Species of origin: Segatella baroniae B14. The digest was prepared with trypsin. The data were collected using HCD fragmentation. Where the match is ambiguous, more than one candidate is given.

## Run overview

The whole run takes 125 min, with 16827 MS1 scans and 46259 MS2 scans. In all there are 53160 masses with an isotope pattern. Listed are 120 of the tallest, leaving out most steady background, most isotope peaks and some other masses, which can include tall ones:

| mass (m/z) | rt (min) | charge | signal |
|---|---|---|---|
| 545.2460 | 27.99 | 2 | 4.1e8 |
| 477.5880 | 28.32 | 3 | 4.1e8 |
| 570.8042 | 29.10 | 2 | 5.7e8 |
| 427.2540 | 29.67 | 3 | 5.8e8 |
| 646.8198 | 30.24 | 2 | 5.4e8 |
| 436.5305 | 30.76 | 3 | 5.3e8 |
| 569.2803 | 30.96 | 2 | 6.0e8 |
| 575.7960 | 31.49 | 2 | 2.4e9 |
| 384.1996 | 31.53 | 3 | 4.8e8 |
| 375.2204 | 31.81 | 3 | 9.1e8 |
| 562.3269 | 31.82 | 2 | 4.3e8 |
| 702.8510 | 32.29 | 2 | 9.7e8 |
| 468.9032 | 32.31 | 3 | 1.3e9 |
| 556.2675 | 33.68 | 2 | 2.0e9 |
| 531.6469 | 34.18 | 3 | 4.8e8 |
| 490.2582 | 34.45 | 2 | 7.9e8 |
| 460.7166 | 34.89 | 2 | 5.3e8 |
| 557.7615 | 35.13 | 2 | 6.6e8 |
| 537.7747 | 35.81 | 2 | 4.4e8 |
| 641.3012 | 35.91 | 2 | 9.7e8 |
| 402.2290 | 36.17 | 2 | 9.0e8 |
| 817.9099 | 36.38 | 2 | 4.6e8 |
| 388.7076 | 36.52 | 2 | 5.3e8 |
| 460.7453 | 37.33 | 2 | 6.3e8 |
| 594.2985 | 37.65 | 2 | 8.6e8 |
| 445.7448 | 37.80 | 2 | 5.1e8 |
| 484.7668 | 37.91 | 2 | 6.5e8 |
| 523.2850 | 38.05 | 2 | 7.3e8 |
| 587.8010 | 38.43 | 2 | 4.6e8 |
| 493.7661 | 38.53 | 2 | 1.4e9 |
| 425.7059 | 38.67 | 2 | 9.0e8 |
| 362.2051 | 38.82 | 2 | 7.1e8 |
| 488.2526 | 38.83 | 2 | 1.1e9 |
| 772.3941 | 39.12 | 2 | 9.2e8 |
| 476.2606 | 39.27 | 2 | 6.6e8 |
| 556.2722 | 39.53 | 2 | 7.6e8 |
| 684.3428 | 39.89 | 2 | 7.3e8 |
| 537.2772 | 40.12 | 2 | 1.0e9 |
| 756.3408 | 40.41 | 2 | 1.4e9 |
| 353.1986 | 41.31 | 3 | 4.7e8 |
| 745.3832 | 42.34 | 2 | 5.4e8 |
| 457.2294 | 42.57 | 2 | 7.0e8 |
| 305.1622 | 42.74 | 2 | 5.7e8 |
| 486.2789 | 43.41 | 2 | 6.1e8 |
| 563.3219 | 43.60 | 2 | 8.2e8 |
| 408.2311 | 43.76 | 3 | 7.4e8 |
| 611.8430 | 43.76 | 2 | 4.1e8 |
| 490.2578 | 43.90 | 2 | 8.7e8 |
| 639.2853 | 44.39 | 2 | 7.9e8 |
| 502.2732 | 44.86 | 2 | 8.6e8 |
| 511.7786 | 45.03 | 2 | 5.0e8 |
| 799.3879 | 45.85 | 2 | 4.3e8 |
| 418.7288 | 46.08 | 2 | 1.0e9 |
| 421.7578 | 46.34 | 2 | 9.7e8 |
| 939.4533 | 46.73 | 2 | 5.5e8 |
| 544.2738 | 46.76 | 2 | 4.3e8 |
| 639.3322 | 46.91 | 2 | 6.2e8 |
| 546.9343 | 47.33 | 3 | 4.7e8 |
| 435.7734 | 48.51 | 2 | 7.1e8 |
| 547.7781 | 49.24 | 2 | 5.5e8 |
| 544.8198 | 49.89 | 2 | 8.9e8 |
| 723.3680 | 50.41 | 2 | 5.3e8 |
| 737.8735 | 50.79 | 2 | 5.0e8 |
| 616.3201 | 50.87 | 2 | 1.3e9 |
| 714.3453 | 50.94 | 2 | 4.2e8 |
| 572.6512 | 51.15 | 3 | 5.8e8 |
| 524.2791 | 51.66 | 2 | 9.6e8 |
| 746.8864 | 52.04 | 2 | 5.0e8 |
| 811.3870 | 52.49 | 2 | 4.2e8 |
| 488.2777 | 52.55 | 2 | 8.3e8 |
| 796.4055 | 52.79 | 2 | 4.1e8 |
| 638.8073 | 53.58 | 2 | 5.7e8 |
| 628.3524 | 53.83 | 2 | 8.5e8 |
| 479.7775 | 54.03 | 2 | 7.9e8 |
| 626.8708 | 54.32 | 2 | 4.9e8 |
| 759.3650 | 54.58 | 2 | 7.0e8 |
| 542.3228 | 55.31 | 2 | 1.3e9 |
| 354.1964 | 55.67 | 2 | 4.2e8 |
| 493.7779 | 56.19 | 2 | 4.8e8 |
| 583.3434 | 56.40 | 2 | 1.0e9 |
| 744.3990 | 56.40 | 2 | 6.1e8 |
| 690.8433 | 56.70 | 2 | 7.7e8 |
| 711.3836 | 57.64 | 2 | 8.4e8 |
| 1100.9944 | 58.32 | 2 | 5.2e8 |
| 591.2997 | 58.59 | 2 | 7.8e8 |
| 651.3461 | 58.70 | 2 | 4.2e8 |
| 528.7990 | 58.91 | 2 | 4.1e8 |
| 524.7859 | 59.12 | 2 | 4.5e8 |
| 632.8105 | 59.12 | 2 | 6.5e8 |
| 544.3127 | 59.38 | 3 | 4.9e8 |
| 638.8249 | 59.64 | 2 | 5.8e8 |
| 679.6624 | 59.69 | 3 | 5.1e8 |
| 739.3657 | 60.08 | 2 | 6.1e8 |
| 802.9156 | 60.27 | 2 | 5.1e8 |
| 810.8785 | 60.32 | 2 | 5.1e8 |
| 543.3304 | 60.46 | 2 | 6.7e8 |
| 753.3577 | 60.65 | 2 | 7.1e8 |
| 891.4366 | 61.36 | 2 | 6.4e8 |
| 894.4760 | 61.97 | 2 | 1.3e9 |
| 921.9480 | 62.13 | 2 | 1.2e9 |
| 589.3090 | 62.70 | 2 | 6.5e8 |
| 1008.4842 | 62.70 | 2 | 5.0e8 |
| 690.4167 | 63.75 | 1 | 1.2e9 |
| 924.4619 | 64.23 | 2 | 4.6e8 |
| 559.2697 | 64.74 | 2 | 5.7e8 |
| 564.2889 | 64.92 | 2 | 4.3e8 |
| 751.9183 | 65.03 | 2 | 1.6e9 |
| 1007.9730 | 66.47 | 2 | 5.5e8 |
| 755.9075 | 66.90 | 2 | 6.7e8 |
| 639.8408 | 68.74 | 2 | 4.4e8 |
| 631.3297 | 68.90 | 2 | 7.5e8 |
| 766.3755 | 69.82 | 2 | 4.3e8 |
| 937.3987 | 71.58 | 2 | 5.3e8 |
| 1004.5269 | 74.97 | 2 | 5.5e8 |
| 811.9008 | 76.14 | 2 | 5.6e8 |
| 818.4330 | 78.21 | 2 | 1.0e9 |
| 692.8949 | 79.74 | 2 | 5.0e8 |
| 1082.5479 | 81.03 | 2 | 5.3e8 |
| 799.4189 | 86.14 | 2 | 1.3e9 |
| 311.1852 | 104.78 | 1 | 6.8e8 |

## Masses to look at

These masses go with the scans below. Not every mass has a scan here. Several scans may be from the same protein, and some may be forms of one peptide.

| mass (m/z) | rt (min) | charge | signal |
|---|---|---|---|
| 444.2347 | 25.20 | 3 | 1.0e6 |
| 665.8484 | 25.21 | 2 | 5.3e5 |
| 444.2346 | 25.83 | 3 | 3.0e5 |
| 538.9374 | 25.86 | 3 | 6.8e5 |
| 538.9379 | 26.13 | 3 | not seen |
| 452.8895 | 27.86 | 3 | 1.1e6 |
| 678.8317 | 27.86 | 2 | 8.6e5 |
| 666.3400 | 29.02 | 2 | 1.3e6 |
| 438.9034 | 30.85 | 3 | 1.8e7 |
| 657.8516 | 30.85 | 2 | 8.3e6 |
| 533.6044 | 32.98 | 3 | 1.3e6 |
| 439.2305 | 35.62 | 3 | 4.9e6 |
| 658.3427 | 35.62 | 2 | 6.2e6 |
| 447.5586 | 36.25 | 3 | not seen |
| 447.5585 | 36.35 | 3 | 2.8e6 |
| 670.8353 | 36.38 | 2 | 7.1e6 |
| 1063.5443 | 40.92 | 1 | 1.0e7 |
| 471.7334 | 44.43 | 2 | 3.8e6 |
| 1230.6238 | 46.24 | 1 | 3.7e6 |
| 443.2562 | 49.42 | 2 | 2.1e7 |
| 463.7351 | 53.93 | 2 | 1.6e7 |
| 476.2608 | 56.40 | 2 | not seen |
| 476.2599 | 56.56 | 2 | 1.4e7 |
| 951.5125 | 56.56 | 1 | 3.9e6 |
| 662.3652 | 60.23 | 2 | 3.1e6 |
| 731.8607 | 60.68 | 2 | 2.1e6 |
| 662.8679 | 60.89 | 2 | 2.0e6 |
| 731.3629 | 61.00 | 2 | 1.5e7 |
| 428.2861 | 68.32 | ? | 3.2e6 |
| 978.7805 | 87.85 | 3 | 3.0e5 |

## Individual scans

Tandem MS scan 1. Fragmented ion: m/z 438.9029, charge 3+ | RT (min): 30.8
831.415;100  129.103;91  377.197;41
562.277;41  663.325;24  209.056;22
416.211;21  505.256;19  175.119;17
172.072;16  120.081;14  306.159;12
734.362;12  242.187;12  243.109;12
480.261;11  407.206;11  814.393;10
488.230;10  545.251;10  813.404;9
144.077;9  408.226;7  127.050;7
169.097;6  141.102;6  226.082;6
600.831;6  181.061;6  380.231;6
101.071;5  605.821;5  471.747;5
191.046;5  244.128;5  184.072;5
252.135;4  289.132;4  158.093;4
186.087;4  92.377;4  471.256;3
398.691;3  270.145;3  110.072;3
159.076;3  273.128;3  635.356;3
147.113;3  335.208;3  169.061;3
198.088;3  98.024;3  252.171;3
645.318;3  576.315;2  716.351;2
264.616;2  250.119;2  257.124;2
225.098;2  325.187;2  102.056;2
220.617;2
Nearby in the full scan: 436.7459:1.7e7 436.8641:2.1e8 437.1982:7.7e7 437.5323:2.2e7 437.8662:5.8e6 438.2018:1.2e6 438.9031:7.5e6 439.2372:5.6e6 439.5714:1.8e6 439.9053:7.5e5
Matched peaks:
175.119	y1 +R
306.159	y2 +M
377.197	y3 +A
505.256	y4 +Q
562.277	y5 +G
663.325	y6 +T
734.362	y7 +A
831.415	y8 +P
416.211	y8^2+
480.261	y9^2+ +K
600.831	y12^2+ +GAL
172.072	b2 +NG
243.109	b3 +A
158.093	y1-17
289.132	y2-17
488.230	y4-17
545.251	y5-17
273.128	y5-17^2+
645.318	y6-18
716.351	y7-18
813.404	y8-18
814.393	y8-17
407.206	y8-18^2+
471.256	y9-18^2+
471.747	y9-17^2+
225.098	b3-18
226.082	b3-17
635.356	b7-17
144.077	a2
141.102	internal PA-28
159.076	internal TG
169.097	internal PA
186.087	internal GQ
242.187	internal LK
252.135	internal PAT-18
257.124	internal GQA
270.145	internal PAT
101.071	Q immonium
Matches: {"NGALKPATGQAMR": "99%"}

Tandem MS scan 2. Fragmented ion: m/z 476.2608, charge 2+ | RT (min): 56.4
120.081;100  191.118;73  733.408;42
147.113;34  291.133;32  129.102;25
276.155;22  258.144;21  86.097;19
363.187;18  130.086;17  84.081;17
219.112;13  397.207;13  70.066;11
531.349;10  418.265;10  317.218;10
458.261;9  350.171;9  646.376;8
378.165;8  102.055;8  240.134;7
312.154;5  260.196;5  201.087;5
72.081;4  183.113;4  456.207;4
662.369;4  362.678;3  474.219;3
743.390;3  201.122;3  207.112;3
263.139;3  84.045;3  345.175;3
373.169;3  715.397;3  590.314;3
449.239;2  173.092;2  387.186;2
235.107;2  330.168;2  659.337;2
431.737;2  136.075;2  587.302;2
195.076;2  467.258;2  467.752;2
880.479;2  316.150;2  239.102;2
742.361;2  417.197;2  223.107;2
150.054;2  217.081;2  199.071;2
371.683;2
Matched peaks:
147.113	y1 +K
260.196	y2 +L
317.218	y3 +G
418.265	y4 +T
531.349	y5 +L
646.376	y6 +D
733.408	y7 +S
880.479	y8 +F
219.112	b2 +AF
129.102	y1-18
130.086	y1-17
201.122	y4-17^2+
715.397	y7-18
431.737	y8-18^2+
191.118	a2
467.258	precursor-18^2+
207.112	internal FS-28
235.107	internal FS
312.154	internal DLT-18
316.150	internal SDL
330.168	internal DLT
387.186	internal DLTG
417.197	internal SDLT
84.081	K-17 immonium
86.097	L/I immonium
120.081	F immonium
Matches: {"AFSDLTGLK": "99%"}

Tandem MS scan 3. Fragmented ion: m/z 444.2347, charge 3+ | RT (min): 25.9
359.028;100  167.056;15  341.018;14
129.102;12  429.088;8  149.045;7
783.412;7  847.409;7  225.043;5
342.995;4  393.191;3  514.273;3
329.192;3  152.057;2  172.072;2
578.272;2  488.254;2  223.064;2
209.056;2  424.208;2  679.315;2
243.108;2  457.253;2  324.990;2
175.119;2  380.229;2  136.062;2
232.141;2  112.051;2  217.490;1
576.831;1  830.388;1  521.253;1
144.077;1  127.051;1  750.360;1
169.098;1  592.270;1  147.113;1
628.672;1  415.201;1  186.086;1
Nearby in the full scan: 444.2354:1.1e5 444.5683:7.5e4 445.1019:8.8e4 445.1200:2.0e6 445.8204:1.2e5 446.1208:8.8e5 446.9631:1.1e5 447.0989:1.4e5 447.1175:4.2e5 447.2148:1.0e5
Compared with scan 1, this peptide measures about 16.00 Da heavier. Shared peaks include that scan's b2, b3 and y1. Shifted by that mass: scan 1's y3 to 393.191, y4 to 521.253, y5 to 578.272, y6 to 679.315, y7 to 750.360.
Matched peaks:
175.119	y1 +R
393.191	y3 +AM[+15.9949]
521.253	y4 +Q
578.272	y5 +G
679.315	y6 +T
750.360	y7 +A
847.409	y8 +P
424.208	y8^2+
488.254	y9^2+ +K
172.072	b2 +NG
243.108	b3 +A
329.192	y3-64
457.253	y4-64
514.273	y5-64
783.412	y8-64
830.388	y8-17
415.201	y8-18^2+
144.077	a2
Matches: {"NGALKPATGQAM[+15.9949]R": "90%"}

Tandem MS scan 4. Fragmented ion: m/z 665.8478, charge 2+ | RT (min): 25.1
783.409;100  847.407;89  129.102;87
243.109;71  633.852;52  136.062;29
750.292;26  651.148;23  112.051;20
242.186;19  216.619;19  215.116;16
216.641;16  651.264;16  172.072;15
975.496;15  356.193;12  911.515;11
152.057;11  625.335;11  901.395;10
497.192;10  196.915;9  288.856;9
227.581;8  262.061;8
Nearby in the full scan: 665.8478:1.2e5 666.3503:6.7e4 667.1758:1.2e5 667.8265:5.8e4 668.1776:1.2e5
Same neutral mass as scan 3, in a different charge state. The peaks in common include scan 3's b2, b3 and y8.
Matched peaks:
847.407	y8
975.496	y9 +K
172.072	b2 +NG
243.109	b3 +A
356.193	b4 +L
783.409	y8-64
215.116	a3
633.852	precursor-64^2+
Matches: {"NGALKPATGQAM[+15.9949]R": "90%"}

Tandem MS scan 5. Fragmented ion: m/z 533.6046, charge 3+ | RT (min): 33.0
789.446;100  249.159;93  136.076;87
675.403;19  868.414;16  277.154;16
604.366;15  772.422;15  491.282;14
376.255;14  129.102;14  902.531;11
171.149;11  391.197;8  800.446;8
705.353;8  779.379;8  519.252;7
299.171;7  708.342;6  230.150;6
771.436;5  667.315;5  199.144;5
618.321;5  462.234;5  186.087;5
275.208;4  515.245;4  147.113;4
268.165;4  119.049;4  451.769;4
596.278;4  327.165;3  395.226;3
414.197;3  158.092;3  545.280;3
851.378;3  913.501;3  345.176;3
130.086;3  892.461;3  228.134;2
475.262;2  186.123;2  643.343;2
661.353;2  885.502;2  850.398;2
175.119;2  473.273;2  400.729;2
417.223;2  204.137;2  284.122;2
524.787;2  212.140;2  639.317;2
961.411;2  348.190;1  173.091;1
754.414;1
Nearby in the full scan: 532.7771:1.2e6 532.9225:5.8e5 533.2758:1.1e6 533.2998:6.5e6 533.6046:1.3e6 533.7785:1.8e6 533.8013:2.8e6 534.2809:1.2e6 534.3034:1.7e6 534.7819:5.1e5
Matched peaks:
147.113	y1 +K
800.446	y7
400.729	y7^2+
596.278	b6
667.315	b7 +A
129.102	y1-18
130.086	y1-17
639.317	a7
Matches: {"HATTGQAMPADLKEK via the M+1 peak": "45%", "anything else": "55%"}

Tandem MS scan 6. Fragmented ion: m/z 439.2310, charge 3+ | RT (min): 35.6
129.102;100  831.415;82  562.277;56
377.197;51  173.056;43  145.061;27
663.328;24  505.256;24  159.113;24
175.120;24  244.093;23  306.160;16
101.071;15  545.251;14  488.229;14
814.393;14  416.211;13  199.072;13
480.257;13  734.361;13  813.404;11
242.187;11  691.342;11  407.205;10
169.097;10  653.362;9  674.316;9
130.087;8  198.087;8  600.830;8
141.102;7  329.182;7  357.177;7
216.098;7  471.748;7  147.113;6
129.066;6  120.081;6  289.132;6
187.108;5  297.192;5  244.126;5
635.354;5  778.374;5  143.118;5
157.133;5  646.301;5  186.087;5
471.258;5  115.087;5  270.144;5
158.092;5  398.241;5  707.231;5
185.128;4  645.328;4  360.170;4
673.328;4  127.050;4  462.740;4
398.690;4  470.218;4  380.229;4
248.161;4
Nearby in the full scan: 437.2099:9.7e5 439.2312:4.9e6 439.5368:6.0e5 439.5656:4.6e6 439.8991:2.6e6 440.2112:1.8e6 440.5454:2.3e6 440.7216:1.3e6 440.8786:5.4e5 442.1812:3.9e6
Against scan 1, this peptide measures about 0.98 Da heavier. Shared peaks include that scan's y4, y5, y6, y7, y8, y8^2+, y9^2+ and y12^2+. Moved by the same mass: that scan's b2 to 173.056, b3 to 244.093.
Matched peaks:
175.120	y1 +R
306.160	y2 +M
377.197	y3 +A
505.256	y4 +Q
562.277	y5 +G
663.328	y6 +T
734.361	y7 +A
831.415	y8 +P
416.211	y8^2+
480.257	y9^2+ +K
600.830	y12^2+ +GAL
173.056	b2 +N[+0.9840]G
244.093	b3 +A
357.177	b4 +L
653.362	b7 +KPA
158.092	y1-17
289.132	y2-17
360.170	y3-17
488.229	y4-17
545.251	y5-17
646.301	y6-17
813.404	y8-18
814.393	y8-17
407.205	y8-18^2+
471.258	y9-18^2+
471.748	y9-17^2+
635.354	b7-18
145.061	a2
216.098	a3
329.182	a4
129.066	internal GA
141.102	internal PA-28
157.133	internal AL-28
169.097	internal PA
185.128	internal AL
186.087	internal GQ
242.187	internal LK
270.144	internal PAT
297.192	internal KPA
398.241	internal KPAT
101.071	Q immonium
Matches: {"N[+0.9840]GALKPATGQAMR": "99%"}

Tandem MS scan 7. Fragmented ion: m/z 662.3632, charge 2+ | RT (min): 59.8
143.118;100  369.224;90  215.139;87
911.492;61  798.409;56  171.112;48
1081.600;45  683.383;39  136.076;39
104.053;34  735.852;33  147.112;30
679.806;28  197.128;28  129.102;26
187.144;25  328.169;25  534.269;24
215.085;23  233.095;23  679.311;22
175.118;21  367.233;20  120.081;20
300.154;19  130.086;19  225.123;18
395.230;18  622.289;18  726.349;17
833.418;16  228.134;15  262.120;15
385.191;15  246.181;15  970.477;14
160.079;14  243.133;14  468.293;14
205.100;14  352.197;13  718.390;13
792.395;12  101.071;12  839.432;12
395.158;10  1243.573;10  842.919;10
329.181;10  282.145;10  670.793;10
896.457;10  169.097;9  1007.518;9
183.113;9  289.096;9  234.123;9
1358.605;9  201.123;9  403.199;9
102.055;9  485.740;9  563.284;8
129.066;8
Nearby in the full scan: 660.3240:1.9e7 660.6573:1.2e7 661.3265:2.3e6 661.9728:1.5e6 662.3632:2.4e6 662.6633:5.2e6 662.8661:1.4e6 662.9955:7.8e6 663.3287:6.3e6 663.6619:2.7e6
Matched peaks:
175.118	y1 +R
369.224	y3 +PP
468.293	y4 +V
683.383	y6 +SQ
798.409	y7 +D
911.492	y8 +L
1081.600	y10 +GL
243.133	b2 +EI
300.154	b3 +G
352.197	y3-17
225.123	b2-18
282.145	b3-18
395.230	b4-18
102.055	a1
215.139	a2
101.071	Q immonium
Matches: {"EIGLLDSQVPPR": "99%"}

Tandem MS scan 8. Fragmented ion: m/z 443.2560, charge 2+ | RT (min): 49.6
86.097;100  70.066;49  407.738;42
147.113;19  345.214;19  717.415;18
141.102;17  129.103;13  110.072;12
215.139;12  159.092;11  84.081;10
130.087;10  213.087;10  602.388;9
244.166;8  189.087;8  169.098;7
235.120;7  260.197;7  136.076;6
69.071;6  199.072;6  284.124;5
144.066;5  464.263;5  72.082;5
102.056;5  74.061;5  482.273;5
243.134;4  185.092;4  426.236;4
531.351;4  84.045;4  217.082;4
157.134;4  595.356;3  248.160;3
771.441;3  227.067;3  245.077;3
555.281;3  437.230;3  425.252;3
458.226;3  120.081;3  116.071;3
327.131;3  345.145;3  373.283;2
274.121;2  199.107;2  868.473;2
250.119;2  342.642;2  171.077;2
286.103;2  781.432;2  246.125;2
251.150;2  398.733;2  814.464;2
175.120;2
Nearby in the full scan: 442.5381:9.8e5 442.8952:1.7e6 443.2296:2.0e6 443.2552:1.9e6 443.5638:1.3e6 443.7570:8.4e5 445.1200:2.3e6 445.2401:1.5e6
Matched peaks:
147.113	y1 +K
260.197	y2 +L
373.283	y3 +L
531.351	y5 +SA
602.388	y6 +A
717.415	y7 +D
814.464	y8 +P
407.738	y8^2+
169.098	b2 +AP
284.124	b3 +D
129.103	y1-18
130.087	y1-17
398.733	y8-18^2+
141.102	a2
185.092	internal PD-28
213.087	internal PD
555.281	internal PDASAL
70.066	P immonium
84.081	K-17 immonium
86.097	L/I immonium
Matches: {"APDASALLK": "99%"}
Probable second peptide in the scan: IEDTSWIHPTK [z=3] - b2 243.134, y2 248.160, y3 345.214, y4 482.273, y5 595.356, y6 781.432, y7 868.473

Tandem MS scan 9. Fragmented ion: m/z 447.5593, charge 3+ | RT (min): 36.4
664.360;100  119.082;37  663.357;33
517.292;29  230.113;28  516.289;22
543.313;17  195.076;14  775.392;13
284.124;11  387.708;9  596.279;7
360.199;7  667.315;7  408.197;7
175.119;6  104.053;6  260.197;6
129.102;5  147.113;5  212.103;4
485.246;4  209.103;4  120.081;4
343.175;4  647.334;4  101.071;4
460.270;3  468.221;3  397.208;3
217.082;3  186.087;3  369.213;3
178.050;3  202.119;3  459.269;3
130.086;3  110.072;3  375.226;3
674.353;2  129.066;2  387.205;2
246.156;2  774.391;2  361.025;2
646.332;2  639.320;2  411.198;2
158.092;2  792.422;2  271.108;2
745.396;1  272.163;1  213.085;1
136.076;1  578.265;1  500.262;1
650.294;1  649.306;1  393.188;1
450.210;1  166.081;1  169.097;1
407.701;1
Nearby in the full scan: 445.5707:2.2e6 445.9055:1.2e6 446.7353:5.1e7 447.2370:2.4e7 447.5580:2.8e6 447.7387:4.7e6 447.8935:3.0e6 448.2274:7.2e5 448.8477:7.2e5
Matched peaks:
147.113	y1 +K
260.197	y2 +L
375.226	y3 +D
543.313	y5 +PA
272.163	y5^2+
674.353	y6 +M
745.396	y7 +A
209.103	b2 +HA
411.198	b4 +TT
468.221	b5 +G
596.279	b6 +Q
667.315	b7 +A
129.102	y1-18
130.086	y1-17
393.188	b4-18
450.210	b5-18
578.265	b6-18
649.306	b7-18
650.294	b7-17
639.320	a7
101.071	Q immonium
104.053	M immonium
110.072	H immonium
Matches: {"HATTGQAMPADLK": "99%"}
Probable second peptide in the scan: TQFGVNAR [z=2] - y1 175.119, b2 230.113, y2 246.156, y3 360.199, y4 459.269, y5 516.289, y6 663.357

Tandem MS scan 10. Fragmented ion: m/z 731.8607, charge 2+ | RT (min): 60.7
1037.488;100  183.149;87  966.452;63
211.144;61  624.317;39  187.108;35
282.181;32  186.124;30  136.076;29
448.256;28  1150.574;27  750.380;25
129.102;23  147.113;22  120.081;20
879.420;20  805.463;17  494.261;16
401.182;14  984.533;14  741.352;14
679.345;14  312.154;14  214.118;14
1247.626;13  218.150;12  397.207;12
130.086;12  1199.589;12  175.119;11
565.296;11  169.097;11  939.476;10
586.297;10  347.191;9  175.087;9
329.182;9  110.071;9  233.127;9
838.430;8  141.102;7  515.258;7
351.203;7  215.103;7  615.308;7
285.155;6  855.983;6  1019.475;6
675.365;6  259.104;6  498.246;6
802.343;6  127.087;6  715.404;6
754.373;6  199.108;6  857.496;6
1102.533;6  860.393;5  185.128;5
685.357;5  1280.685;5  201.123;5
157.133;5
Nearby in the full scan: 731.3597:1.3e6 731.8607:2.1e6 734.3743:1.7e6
Matched peaks:
147.113	y1 +K
218.150	y2 +A
347.191	y3 +E
494.261	y4 +F
565.296	y5 +A
679.345	y6 +N
750.380	y7 +A
879.420	y8 +E
966.452	y9 +S
1037.488	y10 +A
1150.574	y11 +L
1247.626	y12 +P
624.317	y12^2+
215.103	b2 +DV
312.154	b3 +P
129.102	y1-18
130.086	y1-17
201.123	y2-17
329.182	y3-18
1019.475	y10-18
615.308	y12-18^2+
187.108	a2
157.133	internal LA-28
183.149	internal PL-28
185.128	internal LA
211.144	internal PL
282.181	internal PLA
120.081	F immonium
Matches: {"DVPLASEANAFEAK via the M+1 peak": "99%"}

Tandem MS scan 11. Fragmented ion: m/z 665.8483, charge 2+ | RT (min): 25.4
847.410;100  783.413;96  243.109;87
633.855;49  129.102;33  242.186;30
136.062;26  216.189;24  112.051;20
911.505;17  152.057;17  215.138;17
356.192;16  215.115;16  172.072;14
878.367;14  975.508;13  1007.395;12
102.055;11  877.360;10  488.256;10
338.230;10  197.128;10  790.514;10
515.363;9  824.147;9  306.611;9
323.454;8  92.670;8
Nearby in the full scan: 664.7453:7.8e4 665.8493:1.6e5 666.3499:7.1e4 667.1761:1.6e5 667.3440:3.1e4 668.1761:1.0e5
Same neutral mass as scan 3, at another charge and at about the same time. Shared peaks include scan 3's b2, b3, y8 and y9^2+.
Matched peaks:
847.410	y8
975.508	y9 +K
488.256	y9^2+
172.072	b2 +NG
243.109	b3 +A
356.192	b4 +L
783.413	y8-64
911.505	y9-64
215.115	a3
Matches: {"NGALKPATGQAM[+15.9949]R": "90%"}

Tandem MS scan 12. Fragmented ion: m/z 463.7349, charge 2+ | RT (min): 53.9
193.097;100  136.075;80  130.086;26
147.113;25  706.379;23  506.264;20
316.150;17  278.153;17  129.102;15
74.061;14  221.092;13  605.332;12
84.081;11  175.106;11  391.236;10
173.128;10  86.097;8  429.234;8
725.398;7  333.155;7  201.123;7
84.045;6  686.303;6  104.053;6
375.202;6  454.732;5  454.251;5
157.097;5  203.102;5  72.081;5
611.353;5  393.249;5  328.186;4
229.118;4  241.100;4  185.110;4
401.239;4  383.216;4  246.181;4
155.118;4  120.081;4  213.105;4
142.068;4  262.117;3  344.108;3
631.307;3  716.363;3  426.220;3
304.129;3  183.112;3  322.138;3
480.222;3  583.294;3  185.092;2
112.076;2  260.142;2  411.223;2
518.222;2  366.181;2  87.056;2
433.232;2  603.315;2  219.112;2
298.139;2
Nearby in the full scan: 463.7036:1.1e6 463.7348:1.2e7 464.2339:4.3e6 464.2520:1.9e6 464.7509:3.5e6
Matched peaks:
147.113	y1 +K
278.153	y2 +M
391.236	y3 +L
506.264	y4 +D
605.332	y5 +V
706.379	y6 +T
221.092	b2 +GY
322.138	b3 +T
129.102	y1-18
130.086	y1-17
260.142	y2-18
426.220	y7-18^2+
304.129	b3-18
518.222	b5-18
631.307	b6-18
193.097	a2
454.732	precursor-18^2+
173.128	internal TV-28
183.112	internal TV-18
201.123	internal TV
229.118	internal DL
298.139	internal TVD-18
316.150	internal TVD
328.186	internal VDL
429.234	internal TVDL
72.081	V immonium
74.061	T immonium
84.081	K-17 immonium
86.097	L/I immonium
104.053	M immonium
136.075	Y immonium
Matches: {"GYTVDLMK": "99%"}

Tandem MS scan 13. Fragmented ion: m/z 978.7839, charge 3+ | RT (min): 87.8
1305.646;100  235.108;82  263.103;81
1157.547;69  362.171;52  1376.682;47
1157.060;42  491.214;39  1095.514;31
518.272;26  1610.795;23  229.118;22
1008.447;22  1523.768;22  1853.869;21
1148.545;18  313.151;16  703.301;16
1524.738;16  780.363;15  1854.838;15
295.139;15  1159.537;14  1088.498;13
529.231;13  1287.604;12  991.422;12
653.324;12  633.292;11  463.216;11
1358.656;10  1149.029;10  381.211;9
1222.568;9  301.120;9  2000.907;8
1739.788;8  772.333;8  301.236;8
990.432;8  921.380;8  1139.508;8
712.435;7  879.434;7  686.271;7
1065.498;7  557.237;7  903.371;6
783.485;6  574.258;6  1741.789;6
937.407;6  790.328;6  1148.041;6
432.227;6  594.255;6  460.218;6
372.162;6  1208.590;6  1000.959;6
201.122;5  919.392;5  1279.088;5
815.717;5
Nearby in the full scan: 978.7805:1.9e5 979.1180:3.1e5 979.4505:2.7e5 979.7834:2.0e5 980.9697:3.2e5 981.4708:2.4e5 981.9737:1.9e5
Matched peaks:
381.211	y3 +YAK
518.272	y4 +H
633.292	y5 +D
780.363	y6 +F
879.434	y7 +V
1095.514	y9 +SE
1208.590	y10 +I
1305.646	y11 +P
653.324	y11^2+
1376.682	y12 +A
1523.768	y13 +F
1610.795	y14 +S
1853.869	y16 +NE
2000.907	y17 +F
1000.959	y17^2+
1157.060	y20^2+ +PSQ
1222.568	y21^2+ +M
263.103	b2 +DF
362.171	b3 +V
491.214	b4 +E
201.122	y2-17
1358.656	y12-18
1148.041	y20-18^2+
1148.545	y20-17^2+
235.108	a2
463.216	a4
229.118	internal VE
295.139	internal PSQ-18
313.151	internal PSQ
460.218	internal PSQF
574.258	internal PSQFN
703.301	internal PSQFNE
Matches: {"DFVEMPSQFNESFAPISEVFDHYAK": "99%"}

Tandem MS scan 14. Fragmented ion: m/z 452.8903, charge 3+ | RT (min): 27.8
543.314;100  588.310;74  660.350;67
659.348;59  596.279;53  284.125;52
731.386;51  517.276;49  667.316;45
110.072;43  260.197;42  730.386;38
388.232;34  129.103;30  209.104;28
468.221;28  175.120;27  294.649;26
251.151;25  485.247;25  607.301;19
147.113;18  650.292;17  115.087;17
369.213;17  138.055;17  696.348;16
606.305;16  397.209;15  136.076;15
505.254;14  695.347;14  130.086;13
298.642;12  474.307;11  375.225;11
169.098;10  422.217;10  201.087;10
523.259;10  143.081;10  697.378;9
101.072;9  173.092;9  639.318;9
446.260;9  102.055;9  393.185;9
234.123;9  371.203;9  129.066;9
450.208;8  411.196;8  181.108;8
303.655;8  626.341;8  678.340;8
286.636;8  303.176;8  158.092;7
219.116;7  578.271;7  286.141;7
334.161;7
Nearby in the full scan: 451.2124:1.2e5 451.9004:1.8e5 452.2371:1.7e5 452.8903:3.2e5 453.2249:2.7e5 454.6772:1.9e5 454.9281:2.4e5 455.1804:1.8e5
Relative to scan 9, the neutral mass is about 15.99 Da heavier. Recurring here: scan 9's b4, b5, b6, b7, y1, y2, y3 and y5.
Matched peaks:
147.113	y1 +K
260.197	y2 +L
375.225	y3 +D
446.260	y4 +A
543.314	y5 +P
209.104	b2 +HA
411.196	b4 +TT
468.221	b5 +G
596.279	b6 +Q
298.642	b6^2+
667.316	b7 +A
334.161	b7^2+
129.103	y1-18
130.086	y1-17
393.185	b4-18
450.208	b5-18
578.271	b6-18
650.292	b7-17
181.108	a2
639.318	a7
284.125	internal PAD
397.209	internal PADL
101.072	Q immonium
110.072	H immonium
Matches: {"HATTGQAM[+15.9949]PADLK": "99%"}
Probable second peptide in the scan: LHGNTTAAAENVR [z=3] - y1 175.120, b2 251.151, y3 388.232, b4 422.217, y4 517.276, b5 523.259, y5 588.310, y6 659.348, b7 695.347, y7 730.386

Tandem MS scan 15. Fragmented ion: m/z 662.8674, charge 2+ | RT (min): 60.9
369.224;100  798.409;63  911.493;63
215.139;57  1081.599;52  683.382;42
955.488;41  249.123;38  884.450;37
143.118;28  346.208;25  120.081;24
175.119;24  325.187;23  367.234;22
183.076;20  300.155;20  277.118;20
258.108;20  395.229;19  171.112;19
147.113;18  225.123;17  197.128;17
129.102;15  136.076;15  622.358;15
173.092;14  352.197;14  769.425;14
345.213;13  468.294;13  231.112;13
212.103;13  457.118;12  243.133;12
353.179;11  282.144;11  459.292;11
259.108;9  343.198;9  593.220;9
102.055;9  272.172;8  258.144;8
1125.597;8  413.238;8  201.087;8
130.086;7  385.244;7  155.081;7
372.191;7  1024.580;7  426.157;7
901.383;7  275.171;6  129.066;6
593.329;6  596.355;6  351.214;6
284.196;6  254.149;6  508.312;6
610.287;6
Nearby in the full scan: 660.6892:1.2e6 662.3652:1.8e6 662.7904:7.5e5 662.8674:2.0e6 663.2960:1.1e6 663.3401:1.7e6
Matched peaks:
175.119	y1 +R
272.172	y2 +P
369.224	y3 +P
468.294	y4 +V
596.355	y5 +Q
683.382	y6 +S
798.409	y7 +D
911.493	y8 +L
1024.580	y9 +L
1081.599	y10 +G
243.133	b2 +EI
300.155	b3 +G
413.238	b4 +L
351.214	y3-18
352.197	y3-17
225.123	b2-18
282.144	b3-18
395.229	b4-18
508.312	b5-18
102.055	a1
215.139	a2
385.244	a4
143.118	internal IG-28
171.112	internal IG
197.128	internal VP
284.196	internal IGL
325.187	internal QVP
Matches: {"EIGLLDSQVPPR via the M+1 peak": "99%"}

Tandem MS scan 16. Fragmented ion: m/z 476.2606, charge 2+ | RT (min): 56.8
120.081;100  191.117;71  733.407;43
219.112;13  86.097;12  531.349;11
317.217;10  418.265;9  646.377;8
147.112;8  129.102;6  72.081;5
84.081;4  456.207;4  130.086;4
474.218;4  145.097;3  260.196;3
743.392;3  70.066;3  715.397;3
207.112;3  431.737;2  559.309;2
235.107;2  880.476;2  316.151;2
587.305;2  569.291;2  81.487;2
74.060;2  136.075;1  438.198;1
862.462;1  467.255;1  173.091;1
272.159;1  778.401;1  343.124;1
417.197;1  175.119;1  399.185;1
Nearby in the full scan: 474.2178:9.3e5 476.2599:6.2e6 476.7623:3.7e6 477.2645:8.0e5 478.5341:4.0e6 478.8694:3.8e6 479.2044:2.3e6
Same precursor as scan 2 and at about the same time. The peaks in common include that scan's y1, y2, y3, y4, y5, y6, y7 and y8.
Matched peaks:
147.112	y1 +K
260.196	y2 +L
317.217	y3 +G
418.265	y4 +T
531.349	y5 +L
646.377	y6 +D
733.407	y7 +S
880.476	y8 +F
219.112	b2 +AF
129.102	y1-18
130.086	y1-17
715.397	y7-18
862.462	y8-18
431.737	y8-18^2+
191.117	a2
467.255	precursor-18^2+
207.112	internal FS-28
235.107	internal FS
272.159	internal LTG
316.151	internal SDL
417.197	internal SDLT
74.060	T immonium
84.081	K-17 immonium
86.097	L/I immonium
120.081	F immonium
Matches: {"AFSDLTGLK": "99%"}

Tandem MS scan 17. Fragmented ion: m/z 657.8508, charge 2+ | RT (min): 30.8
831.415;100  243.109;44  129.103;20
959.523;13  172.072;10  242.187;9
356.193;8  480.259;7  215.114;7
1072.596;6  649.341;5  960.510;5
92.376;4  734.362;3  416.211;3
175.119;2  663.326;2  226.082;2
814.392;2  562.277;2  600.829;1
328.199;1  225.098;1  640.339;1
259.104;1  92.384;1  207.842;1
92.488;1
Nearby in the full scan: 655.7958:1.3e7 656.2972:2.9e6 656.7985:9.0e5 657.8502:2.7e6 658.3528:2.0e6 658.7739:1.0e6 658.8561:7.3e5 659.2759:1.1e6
The same neutral mass as scan 1, at another charge and at about the same time. Recurring here: that scan's y1, y5, y6, y7, y8, y8^2+, y9^2+ and y12^2+.
Matched peaks:
175.119	y1 +R
562.277	y5
663.326	y6 +T
734.362	y7 +A
831.415	y8 +P
416.211	y8^2+
480.259	y9^2+ +K
1072.596	y10 +L
600.829	y12^2+ +GA
172.072	b2 +NG
243.109	b3 +A
356.193	b4 +L
814.392	y8-17
225.098	b3-18
226.082	b3-17
215.114	a3
328.199	a4
649.341	precursor-17^2+
242.187	internal LK
Matches: {"NGALKPATGQAMR": "99%"}

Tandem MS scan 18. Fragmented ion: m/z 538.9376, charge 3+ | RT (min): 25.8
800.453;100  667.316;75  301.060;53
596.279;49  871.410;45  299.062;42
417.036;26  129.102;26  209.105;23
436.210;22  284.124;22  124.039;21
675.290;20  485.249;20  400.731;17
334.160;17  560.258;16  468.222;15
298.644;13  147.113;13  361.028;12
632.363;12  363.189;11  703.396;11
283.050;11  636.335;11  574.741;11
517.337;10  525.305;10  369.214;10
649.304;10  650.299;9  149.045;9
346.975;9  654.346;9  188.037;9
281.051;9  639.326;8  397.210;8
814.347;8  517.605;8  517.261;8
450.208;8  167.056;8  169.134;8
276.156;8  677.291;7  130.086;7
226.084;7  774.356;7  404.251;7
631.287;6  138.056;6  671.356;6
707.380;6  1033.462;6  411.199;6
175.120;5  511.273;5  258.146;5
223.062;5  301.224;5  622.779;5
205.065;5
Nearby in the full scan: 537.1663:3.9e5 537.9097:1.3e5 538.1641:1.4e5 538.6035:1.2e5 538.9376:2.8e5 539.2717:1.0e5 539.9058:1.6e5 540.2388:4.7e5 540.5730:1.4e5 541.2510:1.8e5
Matched peaks:
147.113	y1 +K
276.156	y2 +E
404.251	y3 +K
517.337	y4 +L
632.363	y5 +D
703.396	y6 +A
800.453	y7 +P
400.731	y7^2+
209.105	b2 +HA
411.199	b4 +TT
468.222	b5 +G
596.279	b6 +Q
298.644	b6^2+
667.316	b7 +A
334.160	b7^2+
814.347	b8 +M[+15.9949]
129.102	y1-18
130.086	y1-17
258.146	y2-18
450.208	b5-18
649.304	b7-18
639.326	a7
284.124	internal PAD
397.210	internal PADL
525.305	internal PADLK
654.346	internal PADLKE
Matches: {"HATTGQAM[+15.9949]PADLKEK via the M+1 peak": "99%"}

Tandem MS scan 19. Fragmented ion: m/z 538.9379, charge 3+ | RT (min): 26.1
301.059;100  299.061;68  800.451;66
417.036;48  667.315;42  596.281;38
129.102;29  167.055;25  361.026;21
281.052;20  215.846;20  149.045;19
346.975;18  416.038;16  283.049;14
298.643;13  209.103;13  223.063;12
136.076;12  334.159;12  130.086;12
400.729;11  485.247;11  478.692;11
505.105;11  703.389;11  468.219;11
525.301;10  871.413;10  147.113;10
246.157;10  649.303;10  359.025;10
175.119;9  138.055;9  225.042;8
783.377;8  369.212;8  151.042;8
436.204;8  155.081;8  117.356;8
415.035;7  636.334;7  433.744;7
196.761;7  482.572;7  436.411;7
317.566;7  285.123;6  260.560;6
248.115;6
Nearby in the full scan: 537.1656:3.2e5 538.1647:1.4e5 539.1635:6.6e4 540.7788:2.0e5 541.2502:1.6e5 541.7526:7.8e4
Matched peaks:
147.113	y1 +K
703.389	y6
800.451	y7 +P
400.729	y7^2+
209.103	b2 +HA
468.219	b5 +TTG
596.281	b6 +Q
298.643	b6^2+
667.315	b7 +A
334.159	b7^2+
129.102	y1-18
130.086	y1-17
649.303	b7-18
525.301	internal PADLK
Matches: {"HATTGQAM[+15.9949]PADLKEK via the M+1 peak": "99%"}

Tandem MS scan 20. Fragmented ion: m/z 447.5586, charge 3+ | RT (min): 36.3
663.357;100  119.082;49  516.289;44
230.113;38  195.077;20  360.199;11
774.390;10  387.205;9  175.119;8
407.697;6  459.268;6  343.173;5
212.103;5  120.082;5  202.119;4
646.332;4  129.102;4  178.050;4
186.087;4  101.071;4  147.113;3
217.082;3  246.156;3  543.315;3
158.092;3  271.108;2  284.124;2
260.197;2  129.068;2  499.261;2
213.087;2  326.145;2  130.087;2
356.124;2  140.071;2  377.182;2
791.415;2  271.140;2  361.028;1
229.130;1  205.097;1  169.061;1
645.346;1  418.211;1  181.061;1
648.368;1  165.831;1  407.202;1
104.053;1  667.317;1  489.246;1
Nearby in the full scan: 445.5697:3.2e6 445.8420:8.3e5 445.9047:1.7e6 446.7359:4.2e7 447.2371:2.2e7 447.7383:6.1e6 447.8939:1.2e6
Same precursor as scan 9 and at about the same time. Shared peaks include scan 9's b7, y1, y2 and y5.
Matched peaks:
147.113	y1 +K
260.197	y2 +L
543.315	y5 +PAD
667.317	b7
129.102	y1-18
130.087	y1-17
101.071	Q immonium
104.053	M immonium
Matches: {"HATTGQAMPADLK": "90%"}
Probable second peptide in the scan: TQFGVNAR [z=2] - y1 175.119, b2 230.113, y2 246.156, y3 360.199, b3 377.182, y4 459.268, y5 516.289, y6 663.357, y7 791.415

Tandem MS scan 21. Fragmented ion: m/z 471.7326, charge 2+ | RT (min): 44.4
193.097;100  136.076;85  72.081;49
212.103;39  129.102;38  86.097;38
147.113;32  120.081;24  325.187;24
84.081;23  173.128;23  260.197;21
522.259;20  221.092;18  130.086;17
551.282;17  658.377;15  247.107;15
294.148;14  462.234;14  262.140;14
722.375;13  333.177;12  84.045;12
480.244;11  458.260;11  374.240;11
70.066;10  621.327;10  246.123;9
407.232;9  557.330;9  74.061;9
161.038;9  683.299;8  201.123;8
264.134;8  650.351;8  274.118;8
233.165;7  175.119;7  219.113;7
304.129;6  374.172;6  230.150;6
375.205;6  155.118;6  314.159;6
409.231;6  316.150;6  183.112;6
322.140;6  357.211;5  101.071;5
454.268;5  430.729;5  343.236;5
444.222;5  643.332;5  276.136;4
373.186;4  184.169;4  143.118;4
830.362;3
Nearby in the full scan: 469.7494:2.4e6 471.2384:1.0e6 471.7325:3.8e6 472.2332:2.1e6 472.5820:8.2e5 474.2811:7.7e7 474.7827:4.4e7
Against scan 12, this peptide measures about 16.00 Da heavier. The peaks in common include scan 12's b2, b3 and y1. Moved by the same mass: that scan's y2 to 294.148, y3 to 407.232, y4 to 522.259, y5 to 621.327, y6 to 722.375.
Matched peaks:
147.113	y1 +K
294.148	y2 +M[+15.9949]
407.232	y3 +L
522.259	y4 +D
621.327	y5 +V
722.375	y6 +T
221.092	b2 +GY
322.140	b3 +T
129.102	y1-18
130.086	y1-17
230.150	y2-64
276.136	y2-18
343.236	y3-64
458.260	y4-64
557.330	y5-64
658.377	y6-64
304.129	b3-18
193.097	a2
173.128	internal TV-28
183.112	internal TV-18
201.123	internal TV
316.150	internal TVD
72.081	V immonium
74.061	T immonium
84.081	K-17 immonium
86.097	L/I immonium
136.076	Y immonium
Matches: {"GYTVDLM[+15.9949]K": "99%"}
Probable second peptide in the scan: QYVAFADK [z=2] - y2 262.140, y3 333.177, b4 462.234, y4 480.244, y5 551.282, y6 650.351

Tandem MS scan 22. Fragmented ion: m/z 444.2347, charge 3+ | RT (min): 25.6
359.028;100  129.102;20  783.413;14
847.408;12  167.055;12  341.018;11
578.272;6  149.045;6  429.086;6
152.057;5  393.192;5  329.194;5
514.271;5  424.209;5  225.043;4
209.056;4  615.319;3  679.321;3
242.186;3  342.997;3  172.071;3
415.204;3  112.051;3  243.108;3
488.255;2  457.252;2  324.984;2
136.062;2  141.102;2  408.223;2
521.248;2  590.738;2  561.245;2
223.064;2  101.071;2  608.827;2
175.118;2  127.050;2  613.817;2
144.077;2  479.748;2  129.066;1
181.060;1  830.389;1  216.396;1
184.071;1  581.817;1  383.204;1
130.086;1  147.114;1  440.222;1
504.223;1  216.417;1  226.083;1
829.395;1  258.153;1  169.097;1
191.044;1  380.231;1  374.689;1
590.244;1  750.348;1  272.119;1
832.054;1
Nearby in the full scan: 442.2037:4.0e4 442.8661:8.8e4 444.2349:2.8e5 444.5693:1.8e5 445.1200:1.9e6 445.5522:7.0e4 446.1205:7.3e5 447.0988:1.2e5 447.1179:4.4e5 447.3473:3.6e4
The same precursor as scan 3 and at about the same time. Shared peaks include scan 3's y3, y4, y5, y6, y7, y8, y8^2+ and y9^2+.
Matched peaks:
175.118	y1 +R
393.192	y3 +AM[+15.9949]
521.248	y4 +Q
578.272	y5 +G
679.321	y6 +T
750.348	y7 +A
847.408	y8 +P
424.209	y8^2+
488.255	y9^2+ +K
608.827	y12^2+ +GAL
172.071	b2 +NG
243.108	b3 +A
329.194	y3-64
457.252	y4-64
504.223	y4-17
514.271	y5-64
561.245	y5-17
615.319	y6-64
783.413	y8-64
829.395	y8-18
830.389	y8-17
415.204	y8-18^2+
479.748	y9-17^2+
226.083	b3-17
144.077	a2
101.071	Q immonium
Matches: {"NGALKPATGQAM[+15.9949]R": "99%"}

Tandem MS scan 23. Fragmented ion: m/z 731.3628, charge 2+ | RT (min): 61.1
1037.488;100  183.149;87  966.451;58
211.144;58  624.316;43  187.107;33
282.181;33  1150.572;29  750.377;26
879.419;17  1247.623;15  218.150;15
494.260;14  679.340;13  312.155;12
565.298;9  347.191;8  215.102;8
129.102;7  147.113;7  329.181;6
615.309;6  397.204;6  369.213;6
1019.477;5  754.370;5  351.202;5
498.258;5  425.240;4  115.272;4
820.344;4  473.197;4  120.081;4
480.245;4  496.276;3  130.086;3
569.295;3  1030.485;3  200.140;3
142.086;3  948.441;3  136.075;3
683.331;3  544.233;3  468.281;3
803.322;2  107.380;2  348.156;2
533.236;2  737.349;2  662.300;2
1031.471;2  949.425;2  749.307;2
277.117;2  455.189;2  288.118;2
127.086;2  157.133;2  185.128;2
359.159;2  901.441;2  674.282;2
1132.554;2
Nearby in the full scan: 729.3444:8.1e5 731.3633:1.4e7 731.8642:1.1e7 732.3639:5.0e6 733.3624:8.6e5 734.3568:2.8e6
Matched peaks:
147.113	y1 +K
218.150	y2 +A
347.191	y3 +E
494.260	y4 +F
565.298	y5 +A
679.340	y6 +N
750.377	y7 +A
879.419	y8 +E
966.451	y9 +S
1037.488	y10 +A
1150.572	y11 +L
1247.623	y12 +P
624.316	y12^2+
215.102	b2 +DV
312.155	b3 +P
425.240	b4 +L
496.276	b5 +A
129.102	y1-18
130.086	y1-17
200.140	y2-18
329.181	y3-18
948.441	y9-18
949.425	y9-17
1019.477	y10-18
1132.554	y11-18
615.309	y12-18^2+
187.107	a2
468.281	a5
157.133	internal LA-28
183.149	internal PL-28
185.128	internal LA
211.144	internal PL
277.117	internal FE
282.181	internal PLA
288.118	internal ASE
348.156	internal AFE
369.213	internal PLAS
498.258	internal PLASE
569.295	internal PLASEA
120.081	F immonium
Matches: {"DVPLASEANAFEAK": "99%"}

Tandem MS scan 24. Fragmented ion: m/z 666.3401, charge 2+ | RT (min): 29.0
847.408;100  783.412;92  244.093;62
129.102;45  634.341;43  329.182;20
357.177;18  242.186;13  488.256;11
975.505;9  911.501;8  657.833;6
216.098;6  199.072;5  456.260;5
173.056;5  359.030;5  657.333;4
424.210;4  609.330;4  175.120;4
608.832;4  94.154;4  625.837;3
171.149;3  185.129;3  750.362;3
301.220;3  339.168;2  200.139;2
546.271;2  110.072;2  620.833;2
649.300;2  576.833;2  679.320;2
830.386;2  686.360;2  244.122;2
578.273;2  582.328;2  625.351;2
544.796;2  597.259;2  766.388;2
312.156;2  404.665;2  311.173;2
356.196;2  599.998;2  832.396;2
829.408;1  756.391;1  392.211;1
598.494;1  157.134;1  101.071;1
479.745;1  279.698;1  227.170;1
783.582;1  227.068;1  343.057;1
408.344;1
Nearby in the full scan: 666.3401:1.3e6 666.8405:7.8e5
Compared with scan 3, the neutral mass is about 0.98 Da heavier. The peaks in common include that scan's y1, y5, y6, y7, y8, y8^2+ and y9^2+. Shifted by that mass: scan 3's b2 to 173.056, b3 to 244.093.
Matched peaks:
175.120	y1 +R
578.273	y5
679.320	y6 +T
750.362	y7 +A
847.408	y8 +P
424.210	y8^2+
975.505	y9 +K
488.256	y9^2+
544.796	y10^2+ +L
608.832	y12^2+ +GA
173.056	b2 +N[+0.9840]G
244.093	b3 +A
357.177	b4 +L
582.328	b6 +KP
686.360	y7-64
783.412	y8-64
829.408	y8-18
830.386	y8-17
392.211	y8-64^2+
911.501	y9-64
456.260	y9-64^2+
479.745	y9-17^2+
576.833	y12-64^2+
227.068	b3-17
339.168	b4-18
216.098	a3
329.182	a4
634.341	precursor-64^2+
657.333	precursor-18^2+
657.833	precursor-17^2+
157.134	internal AL-28
185.129	internal AL
242.186	internal LK
101.071	Q immonium
609.330	y12^2+ M+1
Matches: {"N[+0.9840]GALKPATGQAM[+15.9949]R": "98%"}

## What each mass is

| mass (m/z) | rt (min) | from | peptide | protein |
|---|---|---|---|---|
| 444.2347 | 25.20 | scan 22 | NGALKPATGQAM[+15.9949]R | dcp |
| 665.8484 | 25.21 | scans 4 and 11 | NGALKPATGQAM[+15.9949]R | dcp |
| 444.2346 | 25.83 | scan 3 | NGALKPATGQAM[+15.9949]R | dcp |
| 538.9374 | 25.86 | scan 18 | HATTGQAM[+15.9949]PADLKEK via the M+1 peak | dcp |
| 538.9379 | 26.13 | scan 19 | HATTGQAM[+15.9949]PADLKEK via the M+1 peak | dcp |
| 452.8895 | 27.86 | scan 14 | HATTGQAM[+15.9949]PADLK | dcp |
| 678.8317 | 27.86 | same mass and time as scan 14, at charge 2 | HATTGQAM[+15.9949]PADLK | dcp |
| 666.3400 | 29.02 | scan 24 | N[+0.9840]GALKPATGQAM[+15.9949]R | dcp |
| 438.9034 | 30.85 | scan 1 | NGALKPATGQAMR | dcp |
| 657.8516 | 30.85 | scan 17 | NGALKPATGQAMR | dcp |
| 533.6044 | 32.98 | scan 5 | HATTGQAMPADLKEK via the M+1 peak (only a guess) | dcp, if the peptide is right |
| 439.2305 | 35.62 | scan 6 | N[+0.9840]GALKPATGQAMR | dcp |
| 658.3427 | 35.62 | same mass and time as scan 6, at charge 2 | N[+0.9840]GALKPATGQAMR | dcp |
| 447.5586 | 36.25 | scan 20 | HATTGQAMPADLK | dcp |
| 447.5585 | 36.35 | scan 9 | HATTGQAMPADLK | dcp |
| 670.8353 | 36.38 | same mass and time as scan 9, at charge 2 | HATTGQAMPADLK | dcp |
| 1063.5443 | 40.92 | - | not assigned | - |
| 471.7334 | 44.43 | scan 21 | GYTVDLM[+15.9949]K | dcp |
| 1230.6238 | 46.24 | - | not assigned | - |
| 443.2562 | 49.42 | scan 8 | APDASALLK | dcp |
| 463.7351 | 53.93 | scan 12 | GYTVDLMK | dcp |
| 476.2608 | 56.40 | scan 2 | AFSDLTGLK | dcp |
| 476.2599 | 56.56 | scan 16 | AFSDLTGLK | dcp |
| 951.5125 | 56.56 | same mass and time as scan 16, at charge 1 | AFSDLTGLK | dcp |
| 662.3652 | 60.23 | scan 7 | EIGLLDSQVPPR | dcp |
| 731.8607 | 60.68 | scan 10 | DVPLASEANAFEAK via the M+1 peak | dcp |
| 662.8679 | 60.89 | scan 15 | EIGLLDSQVPPR via the M+1 peak | dcp |
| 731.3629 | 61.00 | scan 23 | DVPLASEANAFEAK | dcp |
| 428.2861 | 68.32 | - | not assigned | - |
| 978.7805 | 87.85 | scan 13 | DFVEMPSQFNESFAPISEVFDHYAK | dcp |

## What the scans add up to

- Scans 1, 2, 3, 4, 6, 7, 8, 9, 10, 11, 12, 13, 14, 15, 16, 17, 18, 19, 20, 21, 22, 23 and 24: 9 peptides of Peptidyl-dipeptidase Dcp (dcp, D8DSV3, Segatella baroniae). These scans cover residues 499-538, 571-584, 588-599, 637-649 and 656-681 of its 685 residues. Scan 5 may belong here too.